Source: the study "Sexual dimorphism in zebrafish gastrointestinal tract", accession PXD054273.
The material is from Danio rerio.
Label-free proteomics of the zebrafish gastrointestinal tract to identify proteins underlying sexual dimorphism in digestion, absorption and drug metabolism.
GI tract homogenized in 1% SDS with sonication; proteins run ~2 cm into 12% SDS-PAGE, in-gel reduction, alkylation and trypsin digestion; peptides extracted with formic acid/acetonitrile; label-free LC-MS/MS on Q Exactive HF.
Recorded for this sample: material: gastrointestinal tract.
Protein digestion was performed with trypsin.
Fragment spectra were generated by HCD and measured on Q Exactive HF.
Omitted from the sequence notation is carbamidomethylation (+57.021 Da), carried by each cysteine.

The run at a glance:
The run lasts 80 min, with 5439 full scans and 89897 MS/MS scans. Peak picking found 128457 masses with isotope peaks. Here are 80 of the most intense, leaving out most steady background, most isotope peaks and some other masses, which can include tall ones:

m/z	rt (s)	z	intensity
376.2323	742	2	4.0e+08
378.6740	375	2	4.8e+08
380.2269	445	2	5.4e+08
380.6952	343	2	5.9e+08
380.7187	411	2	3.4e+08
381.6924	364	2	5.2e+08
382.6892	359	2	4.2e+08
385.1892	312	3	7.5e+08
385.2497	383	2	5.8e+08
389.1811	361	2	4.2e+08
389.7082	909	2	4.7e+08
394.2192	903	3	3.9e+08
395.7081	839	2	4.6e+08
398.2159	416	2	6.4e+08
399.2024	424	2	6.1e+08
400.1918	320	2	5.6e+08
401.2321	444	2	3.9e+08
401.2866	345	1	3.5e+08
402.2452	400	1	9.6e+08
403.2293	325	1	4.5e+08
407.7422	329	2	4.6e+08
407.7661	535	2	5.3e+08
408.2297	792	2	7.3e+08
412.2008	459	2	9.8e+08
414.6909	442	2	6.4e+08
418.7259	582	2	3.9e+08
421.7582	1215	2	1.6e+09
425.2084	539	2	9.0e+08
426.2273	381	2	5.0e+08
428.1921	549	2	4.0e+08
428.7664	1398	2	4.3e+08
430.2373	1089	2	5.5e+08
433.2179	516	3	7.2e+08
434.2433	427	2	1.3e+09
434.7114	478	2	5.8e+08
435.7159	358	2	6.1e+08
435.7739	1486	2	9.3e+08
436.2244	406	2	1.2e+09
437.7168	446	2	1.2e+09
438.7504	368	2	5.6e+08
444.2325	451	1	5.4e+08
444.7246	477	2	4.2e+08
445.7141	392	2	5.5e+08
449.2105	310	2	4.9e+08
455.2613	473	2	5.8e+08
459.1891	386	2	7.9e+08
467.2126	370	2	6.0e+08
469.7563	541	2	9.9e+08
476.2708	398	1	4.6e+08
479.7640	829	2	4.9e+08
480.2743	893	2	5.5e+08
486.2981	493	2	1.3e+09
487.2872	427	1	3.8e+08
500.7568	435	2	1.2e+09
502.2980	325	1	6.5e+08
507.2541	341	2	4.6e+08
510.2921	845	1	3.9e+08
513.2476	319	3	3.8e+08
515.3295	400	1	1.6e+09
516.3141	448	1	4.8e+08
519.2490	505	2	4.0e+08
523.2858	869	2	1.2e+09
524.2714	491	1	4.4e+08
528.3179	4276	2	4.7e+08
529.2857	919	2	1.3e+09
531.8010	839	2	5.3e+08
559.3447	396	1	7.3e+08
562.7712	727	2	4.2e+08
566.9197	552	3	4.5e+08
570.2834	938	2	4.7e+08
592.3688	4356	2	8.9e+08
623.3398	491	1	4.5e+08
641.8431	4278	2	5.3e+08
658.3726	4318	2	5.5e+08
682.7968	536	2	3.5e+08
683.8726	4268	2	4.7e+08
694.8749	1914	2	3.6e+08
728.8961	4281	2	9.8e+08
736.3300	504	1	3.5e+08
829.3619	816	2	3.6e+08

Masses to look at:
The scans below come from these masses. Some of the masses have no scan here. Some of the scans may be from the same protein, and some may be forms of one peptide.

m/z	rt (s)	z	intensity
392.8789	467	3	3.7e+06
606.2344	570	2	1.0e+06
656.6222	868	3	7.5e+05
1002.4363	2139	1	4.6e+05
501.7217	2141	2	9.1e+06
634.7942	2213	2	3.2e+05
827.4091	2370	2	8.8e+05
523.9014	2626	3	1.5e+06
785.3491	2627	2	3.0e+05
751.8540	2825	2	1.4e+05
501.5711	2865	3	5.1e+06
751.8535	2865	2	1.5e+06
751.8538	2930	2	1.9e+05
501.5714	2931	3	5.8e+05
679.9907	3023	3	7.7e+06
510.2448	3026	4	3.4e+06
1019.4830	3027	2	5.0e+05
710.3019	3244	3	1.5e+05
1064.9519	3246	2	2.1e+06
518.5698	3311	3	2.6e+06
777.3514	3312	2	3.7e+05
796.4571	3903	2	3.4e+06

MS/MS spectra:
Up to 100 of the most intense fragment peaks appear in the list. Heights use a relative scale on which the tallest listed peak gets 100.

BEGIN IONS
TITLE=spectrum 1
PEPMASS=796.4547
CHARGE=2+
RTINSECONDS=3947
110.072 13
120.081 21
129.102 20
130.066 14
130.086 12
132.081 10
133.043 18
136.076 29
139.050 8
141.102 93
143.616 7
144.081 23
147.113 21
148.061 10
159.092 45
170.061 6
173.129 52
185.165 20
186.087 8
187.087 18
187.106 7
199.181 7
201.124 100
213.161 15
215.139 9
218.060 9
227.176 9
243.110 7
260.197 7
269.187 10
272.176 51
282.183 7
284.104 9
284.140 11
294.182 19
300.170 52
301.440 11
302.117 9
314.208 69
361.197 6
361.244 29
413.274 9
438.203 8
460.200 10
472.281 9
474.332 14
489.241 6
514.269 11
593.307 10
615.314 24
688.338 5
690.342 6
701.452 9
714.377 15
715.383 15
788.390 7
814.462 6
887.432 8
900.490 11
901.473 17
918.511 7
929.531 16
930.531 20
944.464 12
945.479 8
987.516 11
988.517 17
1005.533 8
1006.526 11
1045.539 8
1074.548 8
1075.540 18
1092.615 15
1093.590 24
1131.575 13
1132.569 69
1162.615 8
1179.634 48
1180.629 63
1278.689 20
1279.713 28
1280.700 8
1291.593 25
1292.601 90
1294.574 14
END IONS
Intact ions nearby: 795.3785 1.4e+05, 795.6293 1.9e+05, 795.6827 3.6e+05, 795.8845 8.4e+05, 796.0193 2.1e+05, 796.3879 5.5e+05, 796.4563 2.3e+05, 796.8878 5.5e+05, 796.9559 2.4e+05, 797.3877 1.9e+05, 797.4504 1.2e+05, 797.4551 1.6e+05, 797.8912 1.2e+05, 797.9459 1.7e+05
Assignments:
ion	m/z
b2+	201.12
b3+	314.21
y10+ isotope	1180.63
a2+	173.13
y10+	1179.63
imm(Y)	136.08
y3+	361.24
y1+	147.11
y11+	1278.69
y1-H2O+	129.10
y8+	929.53
y9+	1092.62
y4+	474.33
y1-NH3+	130.09
y6+	701.45
b4+	413.27
y10-NH3+	1162.62
y2+	260.20
Rank 1: SIIVSYNNQVITLK 99%
Source protein: Mucin-5B (muc2.1, A0AC58IXE6)

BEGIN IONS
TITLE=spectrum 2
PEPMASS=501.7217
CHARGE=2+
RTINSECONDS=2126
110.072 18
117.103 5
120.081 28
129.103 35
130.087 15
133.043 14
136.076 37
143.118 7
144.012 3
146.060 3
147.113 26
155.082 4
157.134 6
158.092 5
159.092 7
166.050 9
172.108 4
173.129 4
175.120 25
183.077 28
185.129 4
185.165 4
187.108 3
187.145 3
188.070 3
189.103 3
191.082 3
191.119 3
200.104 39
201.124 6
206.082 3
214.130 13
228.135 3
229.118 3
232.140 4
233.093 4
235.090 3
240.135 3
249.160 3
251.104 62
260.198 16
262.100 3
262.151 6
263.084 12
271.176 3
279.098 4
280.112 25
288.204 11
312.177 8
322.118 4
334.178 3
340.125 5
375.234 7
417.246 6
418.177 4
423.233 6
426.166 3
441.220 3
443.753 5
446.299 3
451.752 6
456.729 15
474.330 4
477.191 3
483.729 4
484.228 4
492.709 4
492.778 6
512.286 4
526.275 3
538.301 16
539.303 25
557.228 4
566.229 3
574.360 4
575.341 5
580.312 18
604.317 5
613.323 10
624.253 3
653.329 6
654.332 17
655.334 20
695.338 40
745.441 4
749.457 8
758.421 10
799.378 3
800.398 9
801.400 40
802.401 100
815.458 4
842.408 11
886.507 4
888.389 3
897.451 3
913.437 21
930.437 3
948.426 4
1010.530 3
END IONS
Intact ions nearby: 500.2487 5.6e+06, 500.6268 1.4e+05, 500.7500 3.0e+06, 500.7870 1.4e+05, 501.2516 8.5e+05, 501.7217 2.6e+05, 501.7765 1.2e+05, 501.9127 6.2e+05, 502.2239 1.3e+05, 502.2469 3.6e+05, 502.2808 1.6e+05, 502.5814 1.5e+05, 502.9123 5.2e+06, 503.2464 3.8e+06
Assignments:
ion	m/z
y5+	695.34
imm(Y)	136.08
imm(F)	120.08
a2+	280.11
y1+	175.12
y4+	580.31
a1+	133.04
y2+	288.20
y6+	842.41
y3+	417.25
y1-NH3+	158.09
y2-NH3+	271.18
int. FDY	426.17
Rank 1: CFDYEIR 99%
Source protein: Mucin-5B (muc2.1, A0AC58IXE6)
Likely co-fragmented peptide: AQFDYLSR (2+), giving b2+ 200.10, y2+ 262.15, y3+ 375.23, y4+ 538.30, y5+ 653.33, y6+ 800.40

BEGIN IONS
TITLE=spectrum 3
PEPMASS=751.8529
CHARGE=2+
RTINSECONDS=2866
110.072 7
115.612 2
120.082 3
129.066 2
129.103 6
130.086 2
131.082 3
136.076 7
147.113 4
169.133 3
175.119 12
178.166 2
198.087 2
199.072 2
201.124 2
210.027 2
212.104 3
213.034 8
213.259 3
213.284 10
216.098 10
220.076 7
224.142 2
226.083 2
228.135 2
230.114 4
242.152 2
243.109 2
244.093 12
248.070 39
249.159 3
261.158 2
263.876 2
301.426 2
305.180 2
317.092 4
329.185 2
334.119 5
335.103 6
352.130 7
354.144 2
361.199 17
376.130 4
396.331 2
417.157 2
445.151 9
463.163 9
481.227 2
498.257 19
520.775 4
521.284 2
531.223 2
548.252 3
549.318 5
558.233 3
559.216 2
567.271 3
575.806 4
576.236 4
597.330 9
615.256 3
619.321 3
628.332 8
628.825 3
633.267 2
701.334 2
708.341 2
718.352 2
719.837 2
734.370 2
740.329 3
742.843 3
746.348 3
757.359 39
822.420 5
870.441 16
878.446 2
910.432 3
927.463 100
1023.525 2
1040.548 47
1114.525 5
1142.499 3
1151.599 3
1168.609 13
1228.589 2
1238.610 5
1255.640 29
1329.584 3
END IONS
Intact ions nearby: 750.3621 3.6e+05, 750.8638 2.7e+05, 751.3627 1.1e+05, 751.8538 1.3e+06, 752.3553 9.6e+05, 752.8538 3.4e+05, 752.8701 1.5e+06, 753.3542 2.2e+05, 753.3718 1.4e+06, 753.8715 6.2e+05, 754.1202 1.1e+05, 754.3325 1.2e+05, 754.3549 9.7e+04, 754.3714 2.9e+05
Assignments:
ion	m/z
y7+	927.46
y8+	1040.55
b2+	248.07
y5+	757.36
y10+	1255.64
y3+	498.26
y2+	361.20
y6+	870.44
y9+	1168.61
y1+	175.12
int. SQ	216.10
b4+	463.16
b4-H2O+	445.15
y4+	597.33
imm(H)	110.07
a2+	220.08
b3+	335.10
y10-NH3+	1238.61
y8++	520.78
b3-H2O+	317.09
int. CSQ	376.13
precursor-H2O++	742.84
b7+	746.35
b6-H2O+	615.26
y5-NH3+	740.33
y7-NH3+	910.43
b5-H2O+	558.23
y10-H2O++	619.32
y8-NH3+	1023.53
int. QL	242.15
b6+	633.27
int. SQL	329.19
y11++	708.34
b5-NH3+	559.22
y3-NH3+	481.23
int. SQ-H2O	198.09
Rank 1: SCSQLGICVHWR 99%
Source protein: Mucin-5B (muc2.1, A0AC58IXE6)

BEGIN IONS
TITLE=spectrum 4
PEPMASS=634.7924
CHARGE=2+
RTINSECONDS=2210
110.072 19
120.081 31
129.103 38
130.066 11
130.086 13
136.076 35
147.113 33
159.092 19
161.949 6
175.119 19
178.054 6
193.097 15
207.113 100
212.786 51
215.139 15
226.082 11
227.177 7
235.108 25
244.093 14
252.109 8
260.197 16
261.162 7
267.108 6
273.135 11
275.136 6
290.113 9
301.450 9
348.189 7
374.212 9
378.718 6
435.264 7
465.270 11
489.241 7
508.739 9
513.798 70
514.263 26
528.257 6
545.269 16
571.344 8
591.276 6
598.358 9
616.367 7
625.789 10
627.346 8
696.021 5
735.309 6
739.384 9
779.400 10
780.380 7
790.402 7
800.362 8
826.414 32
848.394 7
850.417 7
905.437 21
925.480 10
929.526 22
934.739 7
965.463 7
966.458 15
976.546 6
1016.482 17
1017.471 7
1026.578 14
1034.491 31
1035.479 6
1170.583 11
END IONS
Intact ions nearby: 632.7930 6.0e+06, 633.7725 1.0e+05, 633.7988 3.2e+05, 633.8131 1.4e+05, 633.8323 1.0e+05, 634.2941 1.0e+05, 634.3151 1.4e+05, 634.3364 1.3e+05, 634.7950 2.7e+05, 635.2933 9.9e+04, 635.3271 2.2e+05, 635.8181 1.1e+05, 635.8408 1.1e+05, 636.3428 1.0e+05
Assignments:
ion	m/z
a2+	207.11
y1-H2O+	129.10
imm(Y)	136.08
y1+	147.11
imm(F)	120.08
y8+	1034.49
y4+	514.26
b2+	235.11
y7+	905.44
imm(H)	110.07
y8-H2O+	1016.48
y1-NH3+	130.09
precursor-H2O++	625.79
y8-H2O++	508.74
y5+	627.35
y6+	790.40
y9++	591.28
Rank 1: SFEDYIHETK 99%
Source protein: Mucin-5B (muc2.1, A0AC58IXE6)

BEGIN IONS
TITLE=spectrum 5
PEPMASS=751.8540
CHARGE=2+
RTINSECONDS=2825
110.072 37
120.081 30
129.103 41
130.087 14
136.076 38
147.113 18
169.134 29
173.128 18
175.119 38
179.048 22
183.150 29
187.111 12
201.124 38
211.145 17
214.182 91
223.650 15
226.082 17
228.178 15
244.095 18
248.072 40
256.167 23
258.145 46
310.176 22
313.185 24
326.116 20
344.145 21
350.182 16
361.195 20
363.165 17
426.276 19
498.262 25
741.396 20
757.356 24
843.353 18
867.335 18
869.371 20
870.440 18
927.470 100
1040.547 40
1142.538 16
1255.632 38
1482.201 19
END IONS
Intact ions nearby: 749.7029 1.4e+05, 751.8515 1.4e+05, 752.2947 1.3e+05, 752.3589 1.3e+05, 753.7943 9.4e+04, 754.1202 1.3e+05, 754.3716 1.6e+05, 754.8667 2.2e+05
Same precursor as scan 3. The peaks in common include that scan's y1+, y2+, y3+, y5+, y6+, y7+, y8+ and y10+.
Assignments:
ion	m/z
y7+	927.47
y8+	1040.55
b2+	248.07
y1+	175.12
y10+	1255.63
imm(H)	110.07
y3+	498.26
y5+	757.36
y2+	361.20
y6+	870.44
Rank 1: SCSQLGICVHWR 99%
Source protein: Mucin-5B (muc2.1, A0AC58IXE6)

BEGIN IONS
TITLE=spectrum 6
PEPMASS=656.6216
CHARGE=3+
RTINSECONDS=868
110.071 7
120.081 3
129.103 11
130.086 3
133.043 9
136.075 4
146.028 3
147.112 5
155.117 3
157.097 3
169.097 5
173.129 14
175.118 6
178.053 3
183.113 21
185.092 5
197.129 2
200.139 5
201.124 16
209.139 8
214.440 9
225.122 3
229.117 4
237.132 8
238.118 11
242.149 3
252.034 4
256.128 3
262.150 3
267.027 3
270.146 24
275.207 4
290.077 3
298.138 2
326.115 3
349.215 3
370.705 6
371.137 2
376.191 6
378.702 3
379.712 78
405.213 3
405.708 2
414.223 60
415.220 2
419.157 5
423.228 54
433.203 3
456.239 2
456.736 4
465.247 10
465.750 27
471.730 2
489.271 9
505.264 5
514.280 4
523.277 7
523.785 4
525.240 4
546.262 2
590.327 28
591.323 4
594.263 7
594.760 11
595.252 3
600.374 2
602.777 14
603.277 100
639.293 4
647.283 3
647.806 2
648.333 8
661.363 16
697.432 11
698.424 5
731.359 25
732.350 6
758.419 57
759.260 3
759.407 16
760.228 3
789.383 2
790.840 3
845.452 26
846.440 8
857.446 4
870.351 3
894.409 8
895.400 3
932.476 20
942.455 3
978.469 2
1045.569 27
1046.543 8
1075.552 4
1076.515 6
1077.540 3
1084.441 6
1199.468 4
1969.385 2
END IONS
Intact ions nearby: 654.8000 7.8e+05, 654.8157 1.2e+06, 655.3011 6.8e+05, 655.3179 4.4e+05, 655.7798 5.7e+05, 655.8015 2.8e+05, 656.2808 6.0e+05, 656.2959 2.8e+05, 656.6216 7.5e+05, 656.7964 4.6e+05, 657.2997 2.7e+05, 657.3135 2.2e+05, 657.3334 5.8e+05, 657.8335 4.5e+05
Assignments:
ion	m/z
y6+	697.43
y1-H2O+	129.10
imm(C(cam))	133.04
a2+	200.14
y1+	147.11
y2+	275.21
y7+	857.45
b6-H2O+	759.26
y6++	349.22
y1-NH3+	130.09
b6-NH3+	760.23
y14++	870.35
b3-NH3+	371.14
y9++	546.26
y5+	600.37
Rank 1: QVCNCDVSM[+15.9949]CPPLDKK as its M+1 isotope 85%; alternatively other 15%
Source protein: Mucin-5B (muc2.1, A0AC58IXE6)

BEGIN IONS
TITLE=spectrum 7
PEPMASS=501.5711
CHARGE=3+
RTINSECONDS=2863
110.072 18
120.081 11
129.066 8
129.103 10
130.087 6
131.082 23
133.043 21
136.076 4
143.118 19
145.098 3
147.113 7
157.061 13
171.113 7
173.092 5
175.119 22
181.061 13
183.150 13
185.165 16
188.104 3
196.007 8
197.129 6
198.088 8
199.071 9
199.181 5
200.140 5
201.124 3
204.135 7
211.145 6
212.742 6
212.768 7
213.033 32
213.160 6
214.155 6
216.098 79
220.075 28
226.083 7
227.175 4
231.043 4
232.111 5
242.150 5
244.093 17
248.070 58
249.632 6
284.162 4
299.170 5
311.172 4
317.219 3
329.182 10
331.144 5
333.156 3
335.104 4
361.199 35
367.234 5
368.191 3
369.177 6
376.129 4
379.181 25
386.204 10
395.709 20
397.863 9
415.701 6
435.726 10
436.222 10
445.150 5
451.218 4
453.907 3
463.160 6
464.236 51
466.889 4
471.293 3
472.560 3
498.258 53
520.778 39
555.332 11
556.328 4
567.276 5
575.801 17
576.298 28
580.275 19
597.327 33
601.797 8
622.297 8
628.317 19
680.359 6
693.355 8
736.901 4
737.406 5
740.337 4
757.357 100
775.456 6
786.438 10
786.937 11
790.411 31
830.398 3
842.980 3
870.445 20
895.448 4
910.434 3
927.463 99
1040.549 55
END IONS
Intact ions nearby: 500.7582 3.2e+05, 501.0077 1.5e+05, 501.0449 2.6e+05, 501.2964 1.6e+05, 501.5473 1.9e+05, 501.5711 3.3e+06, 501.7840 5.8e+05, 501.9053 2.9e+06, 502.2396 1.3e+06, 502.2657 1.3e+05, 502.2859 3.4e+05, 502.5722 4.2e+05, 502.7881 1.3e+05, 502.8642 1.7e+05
Same neutral mass as scan 3, at another charge and at about the same time. Shared peaks include that scan's y2+, y3+, y4+, y5+, y6+, y7+, y8+ and y8++.
Assignments:
ion	m/z
y5+	757.36
y7+	927.46
int. SQ	216.10
b2+	248.07
y8+	1040.55
y3+	498.26
y7++	464.24
y8++	520.78
y2+	361.20
y4+	597.33
y9-NH3++	576.30
a2+	220.08
y5++	379.18
y1+	175.12
imm(C(cam))	133.04
y6+	870.45
int. LG-CO	143.12
y10++	628.32
imm(H)	110.07
int. SQLG	386.20
y6++	435.73
int. SQL	329.18
int. SQ-H2O	198.09
int. LG	171.11
int. QL-CO	214.16
y3++	249.63
b4+	463.16
int. GIC	331.14
b4-H2O+	445.15
y4++	299.17
int. QL	242.15
b3+	335.10
y5-NH3+	740.34
int. CSQ	376.13
int. SQL-H2O	311.17
int. SQ-CO	188.10
y11+++	472.56
y7-NH3+	910.43
Rank 1: SCSQLGICVHWR 99%
Source protein: Mucin-5B (muc2.1, A0AC58IXE6)

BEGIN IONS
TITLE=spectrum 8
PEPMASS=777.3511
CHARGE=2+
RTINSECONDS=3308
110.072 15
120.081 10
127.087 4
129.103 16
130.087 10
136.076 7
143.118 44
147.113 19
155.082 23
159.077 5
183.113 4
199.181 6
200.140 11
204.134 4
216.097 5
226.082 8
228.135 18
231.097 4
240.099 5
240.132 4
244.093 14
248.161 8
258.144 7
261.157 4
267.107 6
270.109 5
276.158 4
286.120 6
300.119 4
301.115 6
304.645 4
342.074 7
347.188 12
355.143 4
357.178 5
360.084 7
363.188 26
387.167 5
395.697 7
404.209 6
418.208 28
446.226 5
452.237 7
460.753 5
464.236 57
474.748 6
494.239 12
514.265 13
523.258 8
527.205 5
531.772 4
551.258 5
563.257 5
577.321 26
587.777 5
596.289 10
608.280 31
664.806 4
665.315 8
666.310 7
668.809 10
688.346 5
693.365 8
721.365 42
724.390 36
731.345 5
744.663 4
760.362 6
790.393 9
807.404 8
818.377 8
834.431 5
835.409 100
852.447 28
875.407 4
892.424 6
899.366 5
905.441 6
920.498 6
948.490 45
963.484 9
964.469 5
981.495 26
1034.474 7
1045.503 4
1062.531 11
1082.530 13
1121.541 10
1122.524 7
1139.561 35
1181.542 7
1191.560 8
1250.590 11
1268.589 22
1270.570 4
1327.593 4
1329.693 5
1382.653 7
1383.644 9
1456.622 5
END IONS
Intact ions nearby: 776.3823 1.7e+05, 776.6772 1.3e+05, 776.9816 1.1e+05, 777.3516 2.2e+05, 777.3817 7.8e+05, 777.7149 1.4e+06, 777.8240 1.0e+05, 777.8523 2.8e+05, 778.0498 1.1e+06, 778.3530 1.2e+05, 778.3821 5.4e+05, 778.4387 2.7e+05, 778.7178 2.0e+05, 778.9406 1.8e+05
Relative to scan 4, this peptide measures about 285.12 Da heavier. The peaks in common include scan 4's y1+, y4+, y7+ and y8+.
Assignments:
ion	m/z
b2+	155.08
y10+	1268.59
y1+	147.11
y1-H2O+	129.10
imm(H)	110.07
y4+	514.27
y10-H2O+	1250.59
imm(F)	120.08
y1-NH3+	130.09
y2+	248.16
y8+	1034.47
imm(Y)	136.08
y9+	1181.54
y7+	905.44
b3+	286.12
y12+	1456.62
a2+	127.09
b4-H2O+	355.14
Rank 1: PGMSFEDYIHETK 99%
Source protein: Mucin-5B (muc2.1, A0AC58IXE6)

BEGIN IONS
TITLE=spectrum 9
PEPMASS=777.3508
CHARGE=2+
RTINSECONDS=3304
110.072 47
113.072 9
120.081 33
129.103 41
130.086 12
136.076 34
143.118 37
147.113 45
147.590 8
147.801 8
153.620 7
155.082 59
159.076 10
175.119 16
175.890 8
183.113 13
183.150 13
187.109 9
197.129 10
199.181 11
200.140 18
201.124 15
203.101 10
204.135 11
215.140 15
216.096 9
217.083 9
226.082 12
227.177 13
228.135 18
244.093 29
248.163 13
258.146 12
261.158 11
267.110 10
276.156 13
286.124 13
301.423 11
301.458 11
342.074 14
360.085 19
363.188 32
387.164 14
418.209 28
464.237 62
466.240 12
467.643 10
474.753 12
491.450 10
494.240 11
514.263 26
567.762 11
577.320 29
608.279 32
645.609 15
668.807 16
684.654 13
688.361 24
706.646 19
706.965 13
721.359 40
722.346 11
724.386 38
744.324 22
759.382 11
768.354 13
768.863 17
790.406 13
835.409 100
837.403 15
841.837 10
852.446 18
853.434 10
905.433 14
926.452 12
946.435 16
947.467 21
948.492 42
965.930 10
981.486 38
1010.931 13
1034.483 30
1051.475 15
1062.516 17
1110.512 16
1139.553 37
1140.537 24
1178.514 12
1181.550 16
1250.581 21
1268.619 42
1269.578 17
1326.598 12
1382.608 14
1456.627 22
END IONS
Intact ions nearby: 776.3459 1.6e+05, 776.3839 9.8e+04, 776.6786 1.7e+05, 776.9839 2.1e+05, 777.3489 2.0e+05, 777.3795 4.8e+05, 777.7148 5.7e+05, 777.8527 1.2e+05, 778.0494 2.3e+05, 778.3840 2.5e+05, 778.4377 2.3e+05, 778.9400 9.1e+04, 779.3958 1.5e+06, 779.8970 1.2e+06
The same precursor as scan 8 and at about the same time. The peaks in common include scan 8's b3+, y1+, y2+, y4+, y7+, y8+, y9+ and y12+.
Assignments:
ion	m/z
b2+	155.08
imm(H)	110.07
y1+	147.11
y1-H2O+	129.10
imm(Y)	136.08
imm(F)	120.08
y8+	1034.48
y4+	514.26
y12+	1456.63
y10-H2O+	1250.58
y9+	1181.55
y7+	905.43
y11-NH3+	1382.61
precursor-H2O++	768.35
y6+	790.41
y2+	248.16
b3+	286.12
y1-NH3+	130.09
Rank 1: PGMSFEDYIHETK 99%
Source protein: Mucin-5B (muc2.1, A0AC58IXE6)

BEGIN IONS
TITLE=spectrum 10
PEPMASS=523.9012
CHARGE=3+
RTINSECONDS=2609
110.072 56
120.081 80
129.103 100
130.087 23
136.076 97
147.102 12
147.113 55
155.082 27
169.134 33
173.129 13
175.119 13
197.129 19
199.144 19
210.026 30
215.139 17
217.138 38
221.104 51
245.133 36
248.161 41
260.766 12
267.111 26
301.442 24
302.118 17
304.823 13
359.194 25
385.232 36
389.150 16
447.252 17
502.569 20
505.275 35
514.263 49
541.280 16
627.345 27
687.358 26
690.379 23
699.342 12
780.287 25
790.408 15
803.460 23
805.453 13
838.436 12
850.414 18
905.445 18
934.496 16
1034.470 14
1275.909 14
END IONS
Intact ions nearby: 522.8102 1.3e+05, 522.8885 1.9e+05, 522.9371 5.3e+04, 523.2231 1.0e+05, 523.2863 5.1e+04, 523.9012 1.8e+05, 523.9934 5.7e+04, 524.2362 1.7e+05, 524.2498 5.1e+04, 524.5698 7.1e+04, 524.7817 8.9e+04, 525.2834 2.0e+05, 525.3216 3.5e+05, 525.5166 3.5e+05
Relative to scan 8, the neutral mass is about 15.99 Da heavier. Shared peaks include scan 8's b2+, y1+, y2+, y4+, y7+ and y8+. Shifted by that mass: scan 8's b3+ to 302.12.
Assignments:
ion	m/z
y1-H2O+	129.10
imm(Y)	136.08
imm(F)	120.08
imm(H)	110.07
y1+	147.11
y4+	514.26
y2+	248.16
y5+	627.35
b2+	155.08
int. HE	267.11
b7+	780.29
y3-H2O+	359.19
y1-NH3+	130.09
precursor-CH4SO+++	502.57
y7+	905.45
b3+	302.12
b4+	389.15
y6+	790.41
y8+	1034.47
Rank 1: PGM[+15.9949]SFEDYIHETK 95%
Source protein: Mucin-5B (muc2.1, A0AC58IXE6)

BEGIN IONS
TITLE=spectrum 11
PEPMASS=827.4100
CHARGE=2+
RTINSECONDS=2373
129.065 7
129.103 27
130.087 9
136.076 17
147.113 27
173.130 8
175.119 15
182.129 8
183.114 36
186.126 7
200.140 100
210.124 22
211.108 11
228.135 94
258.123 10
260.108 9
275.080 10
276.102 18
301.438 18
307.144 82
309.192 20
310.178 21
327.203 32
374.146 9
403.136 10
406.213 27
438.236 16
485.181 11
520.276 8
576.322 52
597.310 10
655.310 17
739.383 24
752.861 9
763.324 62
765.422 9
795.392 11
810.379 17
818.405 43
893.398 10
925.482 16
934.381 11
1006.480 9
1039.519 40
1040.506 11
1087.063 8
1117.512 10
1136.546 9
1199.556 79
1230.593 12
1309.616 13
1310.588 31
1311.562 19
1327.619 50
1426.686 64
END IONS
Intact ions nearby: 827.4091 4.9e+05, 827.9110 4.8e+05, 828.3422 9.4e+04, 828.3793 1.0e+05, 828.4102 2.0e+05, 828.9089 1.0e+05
Assignments:
ion	m/z
a2+	200.14
b2+	228.14
y2+	307.14
y10+	1199.56
y12+	1426.69
y5+	576.32
y11+	1327.62
precursor-H2O++	818.41
y9+	1039.52
b3+	327.20
y11-NH3+	1310.59
y1-H2O+	129.10
y1+	147.11
y3+	406.21
y6+	739.38
b2-H2O+	210.12
b3-NH3+	310.18
b3-H2O+	309.19
imm(Y)	136.08
y11-H2O++	655.31
b4-NH3+	438.24
y8+	925.48
y11-H2O+	1309.62
b11-H2O+	1230.59
b2-NH3+	211.11
int. CN	275.08
b10-H2O+	1117.51
int. VC	260.11
y1-NH3+	130.09
Rank 1: QVVQCNVSYGLVCK 99%
Source protein: Mucin-5B (muc2.1, A0AC58IXE6)

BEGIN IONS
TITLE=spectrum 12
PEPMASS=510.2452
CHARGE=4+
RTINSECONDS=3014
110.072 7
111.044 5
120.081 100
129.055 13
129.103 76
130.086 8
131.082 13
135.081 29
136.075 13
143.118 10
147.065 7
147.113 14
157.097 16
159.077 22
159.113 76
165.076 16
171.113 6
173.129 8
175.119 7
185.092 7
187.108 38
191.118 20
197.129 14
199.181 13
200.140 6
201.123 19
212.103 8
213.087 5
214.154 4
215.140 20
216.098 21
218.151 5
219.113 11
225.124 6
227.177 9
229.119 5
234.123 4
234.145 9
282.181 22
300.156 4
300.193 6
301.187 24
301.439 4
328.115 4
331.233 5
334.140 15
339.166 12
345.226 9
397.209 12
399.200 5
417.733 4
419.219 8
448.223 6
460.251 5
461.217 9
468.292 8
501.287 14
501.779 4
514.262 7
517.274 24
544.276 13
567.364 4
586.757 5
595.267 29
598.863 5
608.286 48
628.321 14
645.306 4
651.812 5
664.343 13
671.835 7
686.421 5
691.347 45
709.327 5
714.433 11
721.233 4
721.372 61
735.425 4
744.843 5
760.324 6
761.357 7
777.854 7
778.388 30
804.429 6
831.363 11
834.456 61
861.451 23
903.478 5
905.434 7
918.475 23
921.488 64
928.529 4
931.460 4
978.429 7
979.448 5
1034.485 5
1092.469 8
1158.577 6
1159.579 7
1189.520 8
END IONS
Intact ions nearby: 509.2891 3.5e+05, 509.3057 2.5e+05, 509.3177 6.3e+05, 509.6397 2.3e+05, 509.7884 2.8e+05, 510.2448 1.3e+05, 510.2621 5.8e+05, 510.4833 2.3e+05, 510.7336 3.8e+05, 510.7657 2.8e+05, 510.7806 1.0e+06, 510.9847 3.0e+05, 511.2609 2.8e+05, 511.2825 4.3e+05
Compared with scan 8, this peptide measures about 484.26 Da heavier. The peaks in common include scan 8's y1+, y4+, y7+ and y8+.
Assignments:
ion	m/z
imm(F)	120.08
a2+	129.10
b2+	157.10
y1+	147.11
imm(Y)	136.08
b4-H2O+	339.17
y1-NH3+	130.09
y7+	905.43
y4+	514.26
imm(H)	110.07
y8+	1034.49
Rank 1: GVEAKPGMSFEDYIHETK 90%
Source protein: Mucin-5B (muc2.1, A0AC58IXE6)
Likely co-fragmented peptide: TGGIFFYSK (2+), giving b2+ 159.08, b3+ 216.10, y2+ 234.15, y3+ 397.21, y4+ 544.28, y5+ 691.35, y6+ 804.43, y7+ 861.45, y8+ 918.48

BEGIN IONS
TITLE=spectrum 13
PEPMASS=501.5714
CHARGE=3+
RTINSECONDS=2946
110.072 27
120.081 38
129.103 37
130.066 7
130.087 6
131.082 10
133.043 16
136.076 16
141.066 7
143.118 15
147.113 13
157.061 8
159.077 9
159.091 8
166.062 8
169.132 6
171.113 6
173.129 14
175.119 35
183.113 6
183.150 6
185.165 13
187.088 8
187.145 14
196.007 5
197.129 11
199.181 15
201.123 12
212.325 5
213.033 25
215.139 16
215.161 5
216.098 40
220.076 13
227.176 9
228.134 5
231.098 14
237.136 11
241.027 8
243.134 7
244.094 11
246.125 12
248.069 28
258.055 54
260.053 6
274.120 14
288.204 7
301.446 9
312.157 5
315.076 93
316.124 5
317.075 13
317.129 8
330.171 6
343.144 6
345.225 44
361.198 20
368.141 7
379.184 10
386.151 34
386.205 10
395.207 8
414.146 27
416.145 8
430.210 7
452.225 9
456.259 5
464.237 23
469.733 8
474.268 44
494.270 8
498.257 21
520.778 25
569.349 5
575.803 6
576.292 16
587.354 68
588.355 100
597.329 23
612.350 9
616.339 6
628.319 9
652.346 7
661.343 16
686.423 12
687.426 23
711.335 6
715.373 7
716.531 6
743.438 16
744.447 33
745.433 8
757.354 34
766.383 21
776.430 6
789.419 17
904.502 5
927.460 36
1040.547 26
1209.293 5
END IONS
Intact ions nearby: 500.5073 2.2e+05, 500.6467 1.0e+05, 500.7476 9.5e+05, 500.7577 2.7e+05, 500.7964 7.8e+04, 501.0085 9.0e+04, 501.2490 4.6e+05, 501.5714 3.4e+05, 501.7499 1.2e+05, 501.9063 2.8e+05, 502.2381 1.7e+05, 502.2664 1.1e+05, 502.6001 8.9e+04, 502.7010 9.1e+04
Same precursor as scan 7. Shared peaks include that scan's y4+, y5+, y5++, y7+, y7++, y8+, y8++ and y10++.
Assignments:
ion	m/z
y7+	927.46
y1+	175.12
y5+	757.35
b2+	248.07
imm(H)	110.07
y8+	1040.55
y8++	520.78
y4+	597.33
y7++	464.24
y3+	498.26
y2+	361.20
imm(C(cam))	133.04
y9-NH3++	576.29
a2+	220.08
int. SQLG	386.21
y5++	379.18
y10++	628.32
imm(W)	159.09
int. GICV	430.21
Rank 1: SCSQLGICVHWR 99%
Source protein: Mucin-5B (muc2.1, A0AC58IXE6)

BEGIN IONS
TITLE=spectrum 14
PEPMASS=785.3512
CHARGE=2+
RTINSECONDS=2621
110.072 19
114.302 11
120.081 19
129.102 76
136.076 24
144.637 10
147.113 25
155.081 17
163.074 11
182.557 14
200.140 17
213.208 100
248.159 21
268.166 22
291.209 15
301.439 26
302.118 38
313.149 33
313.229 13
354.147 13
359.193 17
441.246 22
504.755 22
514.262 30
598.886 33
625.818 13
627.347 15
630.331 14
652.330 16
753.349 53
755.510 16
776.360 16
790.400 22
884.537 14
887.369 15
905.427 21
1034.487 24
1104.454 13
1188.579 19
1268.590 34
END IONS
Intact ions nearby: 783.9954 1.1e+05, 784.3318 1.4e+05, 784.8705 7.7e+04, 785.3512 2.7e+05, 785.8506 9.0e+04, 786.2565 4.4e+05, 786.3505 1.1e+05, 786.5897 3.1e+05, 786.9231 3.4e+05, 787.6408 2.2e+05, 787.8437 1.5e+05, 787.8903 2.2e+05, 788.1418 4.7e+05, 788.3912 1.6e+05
The same neutral mass as scan 10, at another charge and at about the same time. The peaks in common include scan 10's b3+, y1+, y2+, y4+, y5+, y6+, y7+ and y8+.
Assignments:
ion	m/z
y1-H2O+	129.10
precursor-CH4SO++	753.35
b3+	302.12
y10+	1268.59
y4+	514.26
y1+	147.11
imm(Y)	136.08
y8+	1034.49
y6+	790.40
y2+	248.16
y7+	905.43
imm(H)	110.07
imm(F)	120.08
y3-H2O+	359.19
b2+	155.08
y5+	627.35
Rank 1: PGM[+15.9949]SFEDYIHETK 90%; alternatively P[+15.9949]GMSFEDYIHETK 5%
The site of the modification is ambiguous.
Source protein: Mucin-5B (muc2.1, A0AC58IXE6)

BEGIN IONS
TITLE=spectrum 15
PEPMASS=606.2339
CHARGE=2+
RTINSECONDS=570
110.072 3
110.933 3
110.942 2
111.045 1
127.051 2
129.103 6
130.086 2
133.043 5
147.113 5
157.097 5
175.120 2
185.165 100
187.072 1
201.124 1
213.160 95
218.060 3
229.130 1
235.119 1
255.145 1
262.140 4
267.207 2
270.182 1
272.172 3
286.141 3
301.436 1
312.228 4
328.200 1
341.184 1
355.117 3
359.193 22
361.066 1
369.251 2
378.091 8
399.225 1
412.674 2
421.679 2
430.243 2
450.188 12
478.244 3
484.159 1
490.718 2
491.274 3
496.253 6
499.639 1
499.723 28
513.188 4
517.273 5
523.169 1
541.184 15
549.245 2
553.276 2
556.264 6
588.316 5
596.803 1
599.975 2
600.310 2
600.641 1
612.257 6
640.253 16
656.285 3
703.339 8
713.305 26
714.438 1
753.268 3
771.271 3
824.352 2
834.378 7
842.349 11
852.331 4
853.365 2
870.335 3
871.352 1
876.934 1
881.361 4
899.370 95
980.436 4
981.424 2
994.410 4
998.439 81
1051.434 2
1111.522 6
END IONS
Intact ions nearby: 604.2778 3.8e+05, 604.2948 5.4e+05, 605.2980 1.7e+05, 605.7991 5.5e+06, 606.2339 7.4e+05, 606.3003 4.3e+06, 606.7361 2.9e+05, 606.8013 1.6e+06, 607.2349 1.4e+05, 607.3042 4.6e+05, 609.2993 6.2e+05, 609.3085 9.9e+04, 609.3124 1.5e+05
Assignments:
ion	m/z
y7+	703.34
b3+	378.09
y8+	834.38
a1+	133.04
y5+	517.27
y6+	588.32
y9+	994.41
b2+	218.06
y2+	272.17
y10+	1051.43
y4+	430.24
y1+	175.12
y2-NH3+	255.15
Rank 1: CGCMDASGTPR 90%
Source protein: Mucin-5B (muc2.1, A0AC58IXE6)
Likely co-fragmented peptide: VLVGEGCHPDK (2+), giving y1+ 147.11, b2+ 213.16, y2+ 262.14, b3+ 312.23, y3+ 359.19, b4+ 369.25, y4+ 496.25, y5+ 656.29, y6+ 713.31, y7+ 842.35, y8+ 899.37, y9+ 998.44, y10+ 1111.52

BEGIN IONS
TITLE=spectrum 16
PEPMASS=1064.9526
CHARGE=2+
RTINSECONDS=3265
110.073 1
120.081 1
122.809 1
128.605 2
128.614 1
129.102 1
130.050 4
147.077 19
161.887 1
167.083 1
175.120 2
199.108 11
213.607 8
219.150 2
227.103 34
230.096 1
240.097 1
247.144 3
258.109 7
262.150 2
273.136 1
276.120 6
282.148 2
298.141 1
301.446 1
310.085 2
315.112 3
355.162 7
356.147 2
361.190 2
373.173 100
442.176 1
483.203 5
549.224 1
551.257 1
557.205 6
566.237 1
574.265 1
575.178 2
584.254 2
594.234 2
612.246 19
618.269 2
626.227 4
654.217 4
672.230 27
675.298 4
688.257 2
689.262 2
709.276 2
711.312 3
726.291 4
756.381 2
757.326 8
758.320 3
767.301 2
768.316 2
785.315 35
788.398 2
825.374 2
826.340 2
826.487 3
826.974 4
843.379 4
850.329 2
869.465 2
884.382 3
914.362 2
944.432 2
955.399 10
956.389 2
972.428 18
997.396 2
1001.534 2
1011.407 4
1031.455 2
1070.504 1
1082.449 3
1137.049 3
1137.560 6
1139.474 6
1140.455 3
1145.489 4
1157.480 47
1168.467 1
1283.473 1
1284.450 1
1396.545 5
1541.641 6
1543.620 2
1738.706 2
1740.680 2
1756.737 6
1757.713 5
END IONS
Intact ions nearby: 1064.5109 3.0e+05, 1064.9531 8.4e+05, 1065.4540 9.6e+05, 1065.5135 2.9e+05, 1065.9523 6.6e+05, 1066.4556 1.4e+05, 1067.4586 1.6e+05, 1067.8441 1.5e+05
Assignments:
ion	m/z
y3+	373.17
y10+	1157.48
int. EP	227.10
int. PPSCDD	672.23
y1+	147.08
int. PCGPAE	612.25
b9+	972.43
int. EP-CO	199.11
b9-NH3+	955.40
y2-H2O+	258.11
y3-H2O+	355.16
b16+	1756.74
y10-H2O+	1139.47
y2+	276.12
int. PPSCD	557.21
int. PCGPA	483.20
y1-NH3+	130.05
b6+	675.30
b8+	843.38
int. PCG	315.11
b2+	247.14
y10-NH3+	1140.46
y5-NH3+	584.25
b3+	361.19
int. PSCDD	575.18
y3-NH3+	356.15
b5+	618.27
a2+	219.15
int. PPS	282.15
b8-H2O+	825.37
a9+	944.43
imm(F)	120.08
int. PPSC	442.18
int. PAE	298.14
Rank 1: VFNPCGPAEPPSCDDIPEQ 99%
Source protein: Mucin-5B (muc2.1, A0AC58IXE6)

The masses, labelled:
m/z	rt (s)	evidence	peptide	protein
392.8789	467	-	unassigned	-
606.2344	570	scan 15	CGCMDASGTPR	muc2.1
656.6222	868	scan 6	QVCNCDVSM[+15.9949]CPPLDKK as its M+1 isotope	muc2.1
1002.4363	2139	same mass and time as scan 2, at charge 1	CFDYEIR	muc2.1
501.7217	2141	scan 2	CFDYEIR	muc2.1
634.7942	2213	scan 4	SFEDYIHETK	muc2.1
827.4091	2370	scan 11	QVVQCNVSYGLVCK	muc2.1
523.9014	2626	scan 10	PGM[+15.9949]SFEDYIHETK	muc2.1
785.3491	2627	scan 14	PGM[+15.9949]SFEDYIHETK (site uncertain)	muc2.1
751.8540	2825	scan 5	SCSQLGICVHWR	muc2.1
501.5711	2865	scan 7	SCSQLGICVHWR	muc2.1
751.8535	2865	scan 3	SCSQLGICVHWR	muc2.1
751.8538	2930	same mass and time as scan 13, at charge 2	SCSQLGICVHWR	muc2.1
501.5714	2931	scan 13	SCSQLGICVHWR	muc2.1
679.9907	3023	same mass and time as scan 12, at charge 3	GVEAKPGMSFEDYIHETK	muc2.1
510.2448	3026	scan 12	GVEAKPGMSFEDYIHETK	muc2.1
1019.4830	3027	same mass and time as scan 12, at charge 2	GVEAKPGMSFEDYIHETK	muc2.1
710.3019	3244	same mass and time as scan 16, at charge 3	VFNPCGPAEPPSCDDIPEQ	muc2.1
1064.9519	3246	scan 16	VFNPCGPAEPPSCDDIPEQ	muc2.1
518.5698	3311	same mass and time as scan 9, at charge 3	PGMSFEDYIHETK	muc2.1
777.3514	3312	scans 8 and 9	PGMSFEDYIHETK	muc2.1
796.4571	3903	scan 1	SIIVSYNNQVITLK	muc2.1

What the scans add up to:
- Scans 1, 2, 3, 4, 5, 6, 7, 8, 9, 10, 11, 12, 13, 14, 15 and 16: 10 peptides of Mucin-5B (muc2.1, A0AC58IXE6). These scans cover residues 1432-1463, 1474-1480, 2676-2689, 2873-2884, 2899-2917, 2947-2957 and 3015-3030 of its 3308 residues.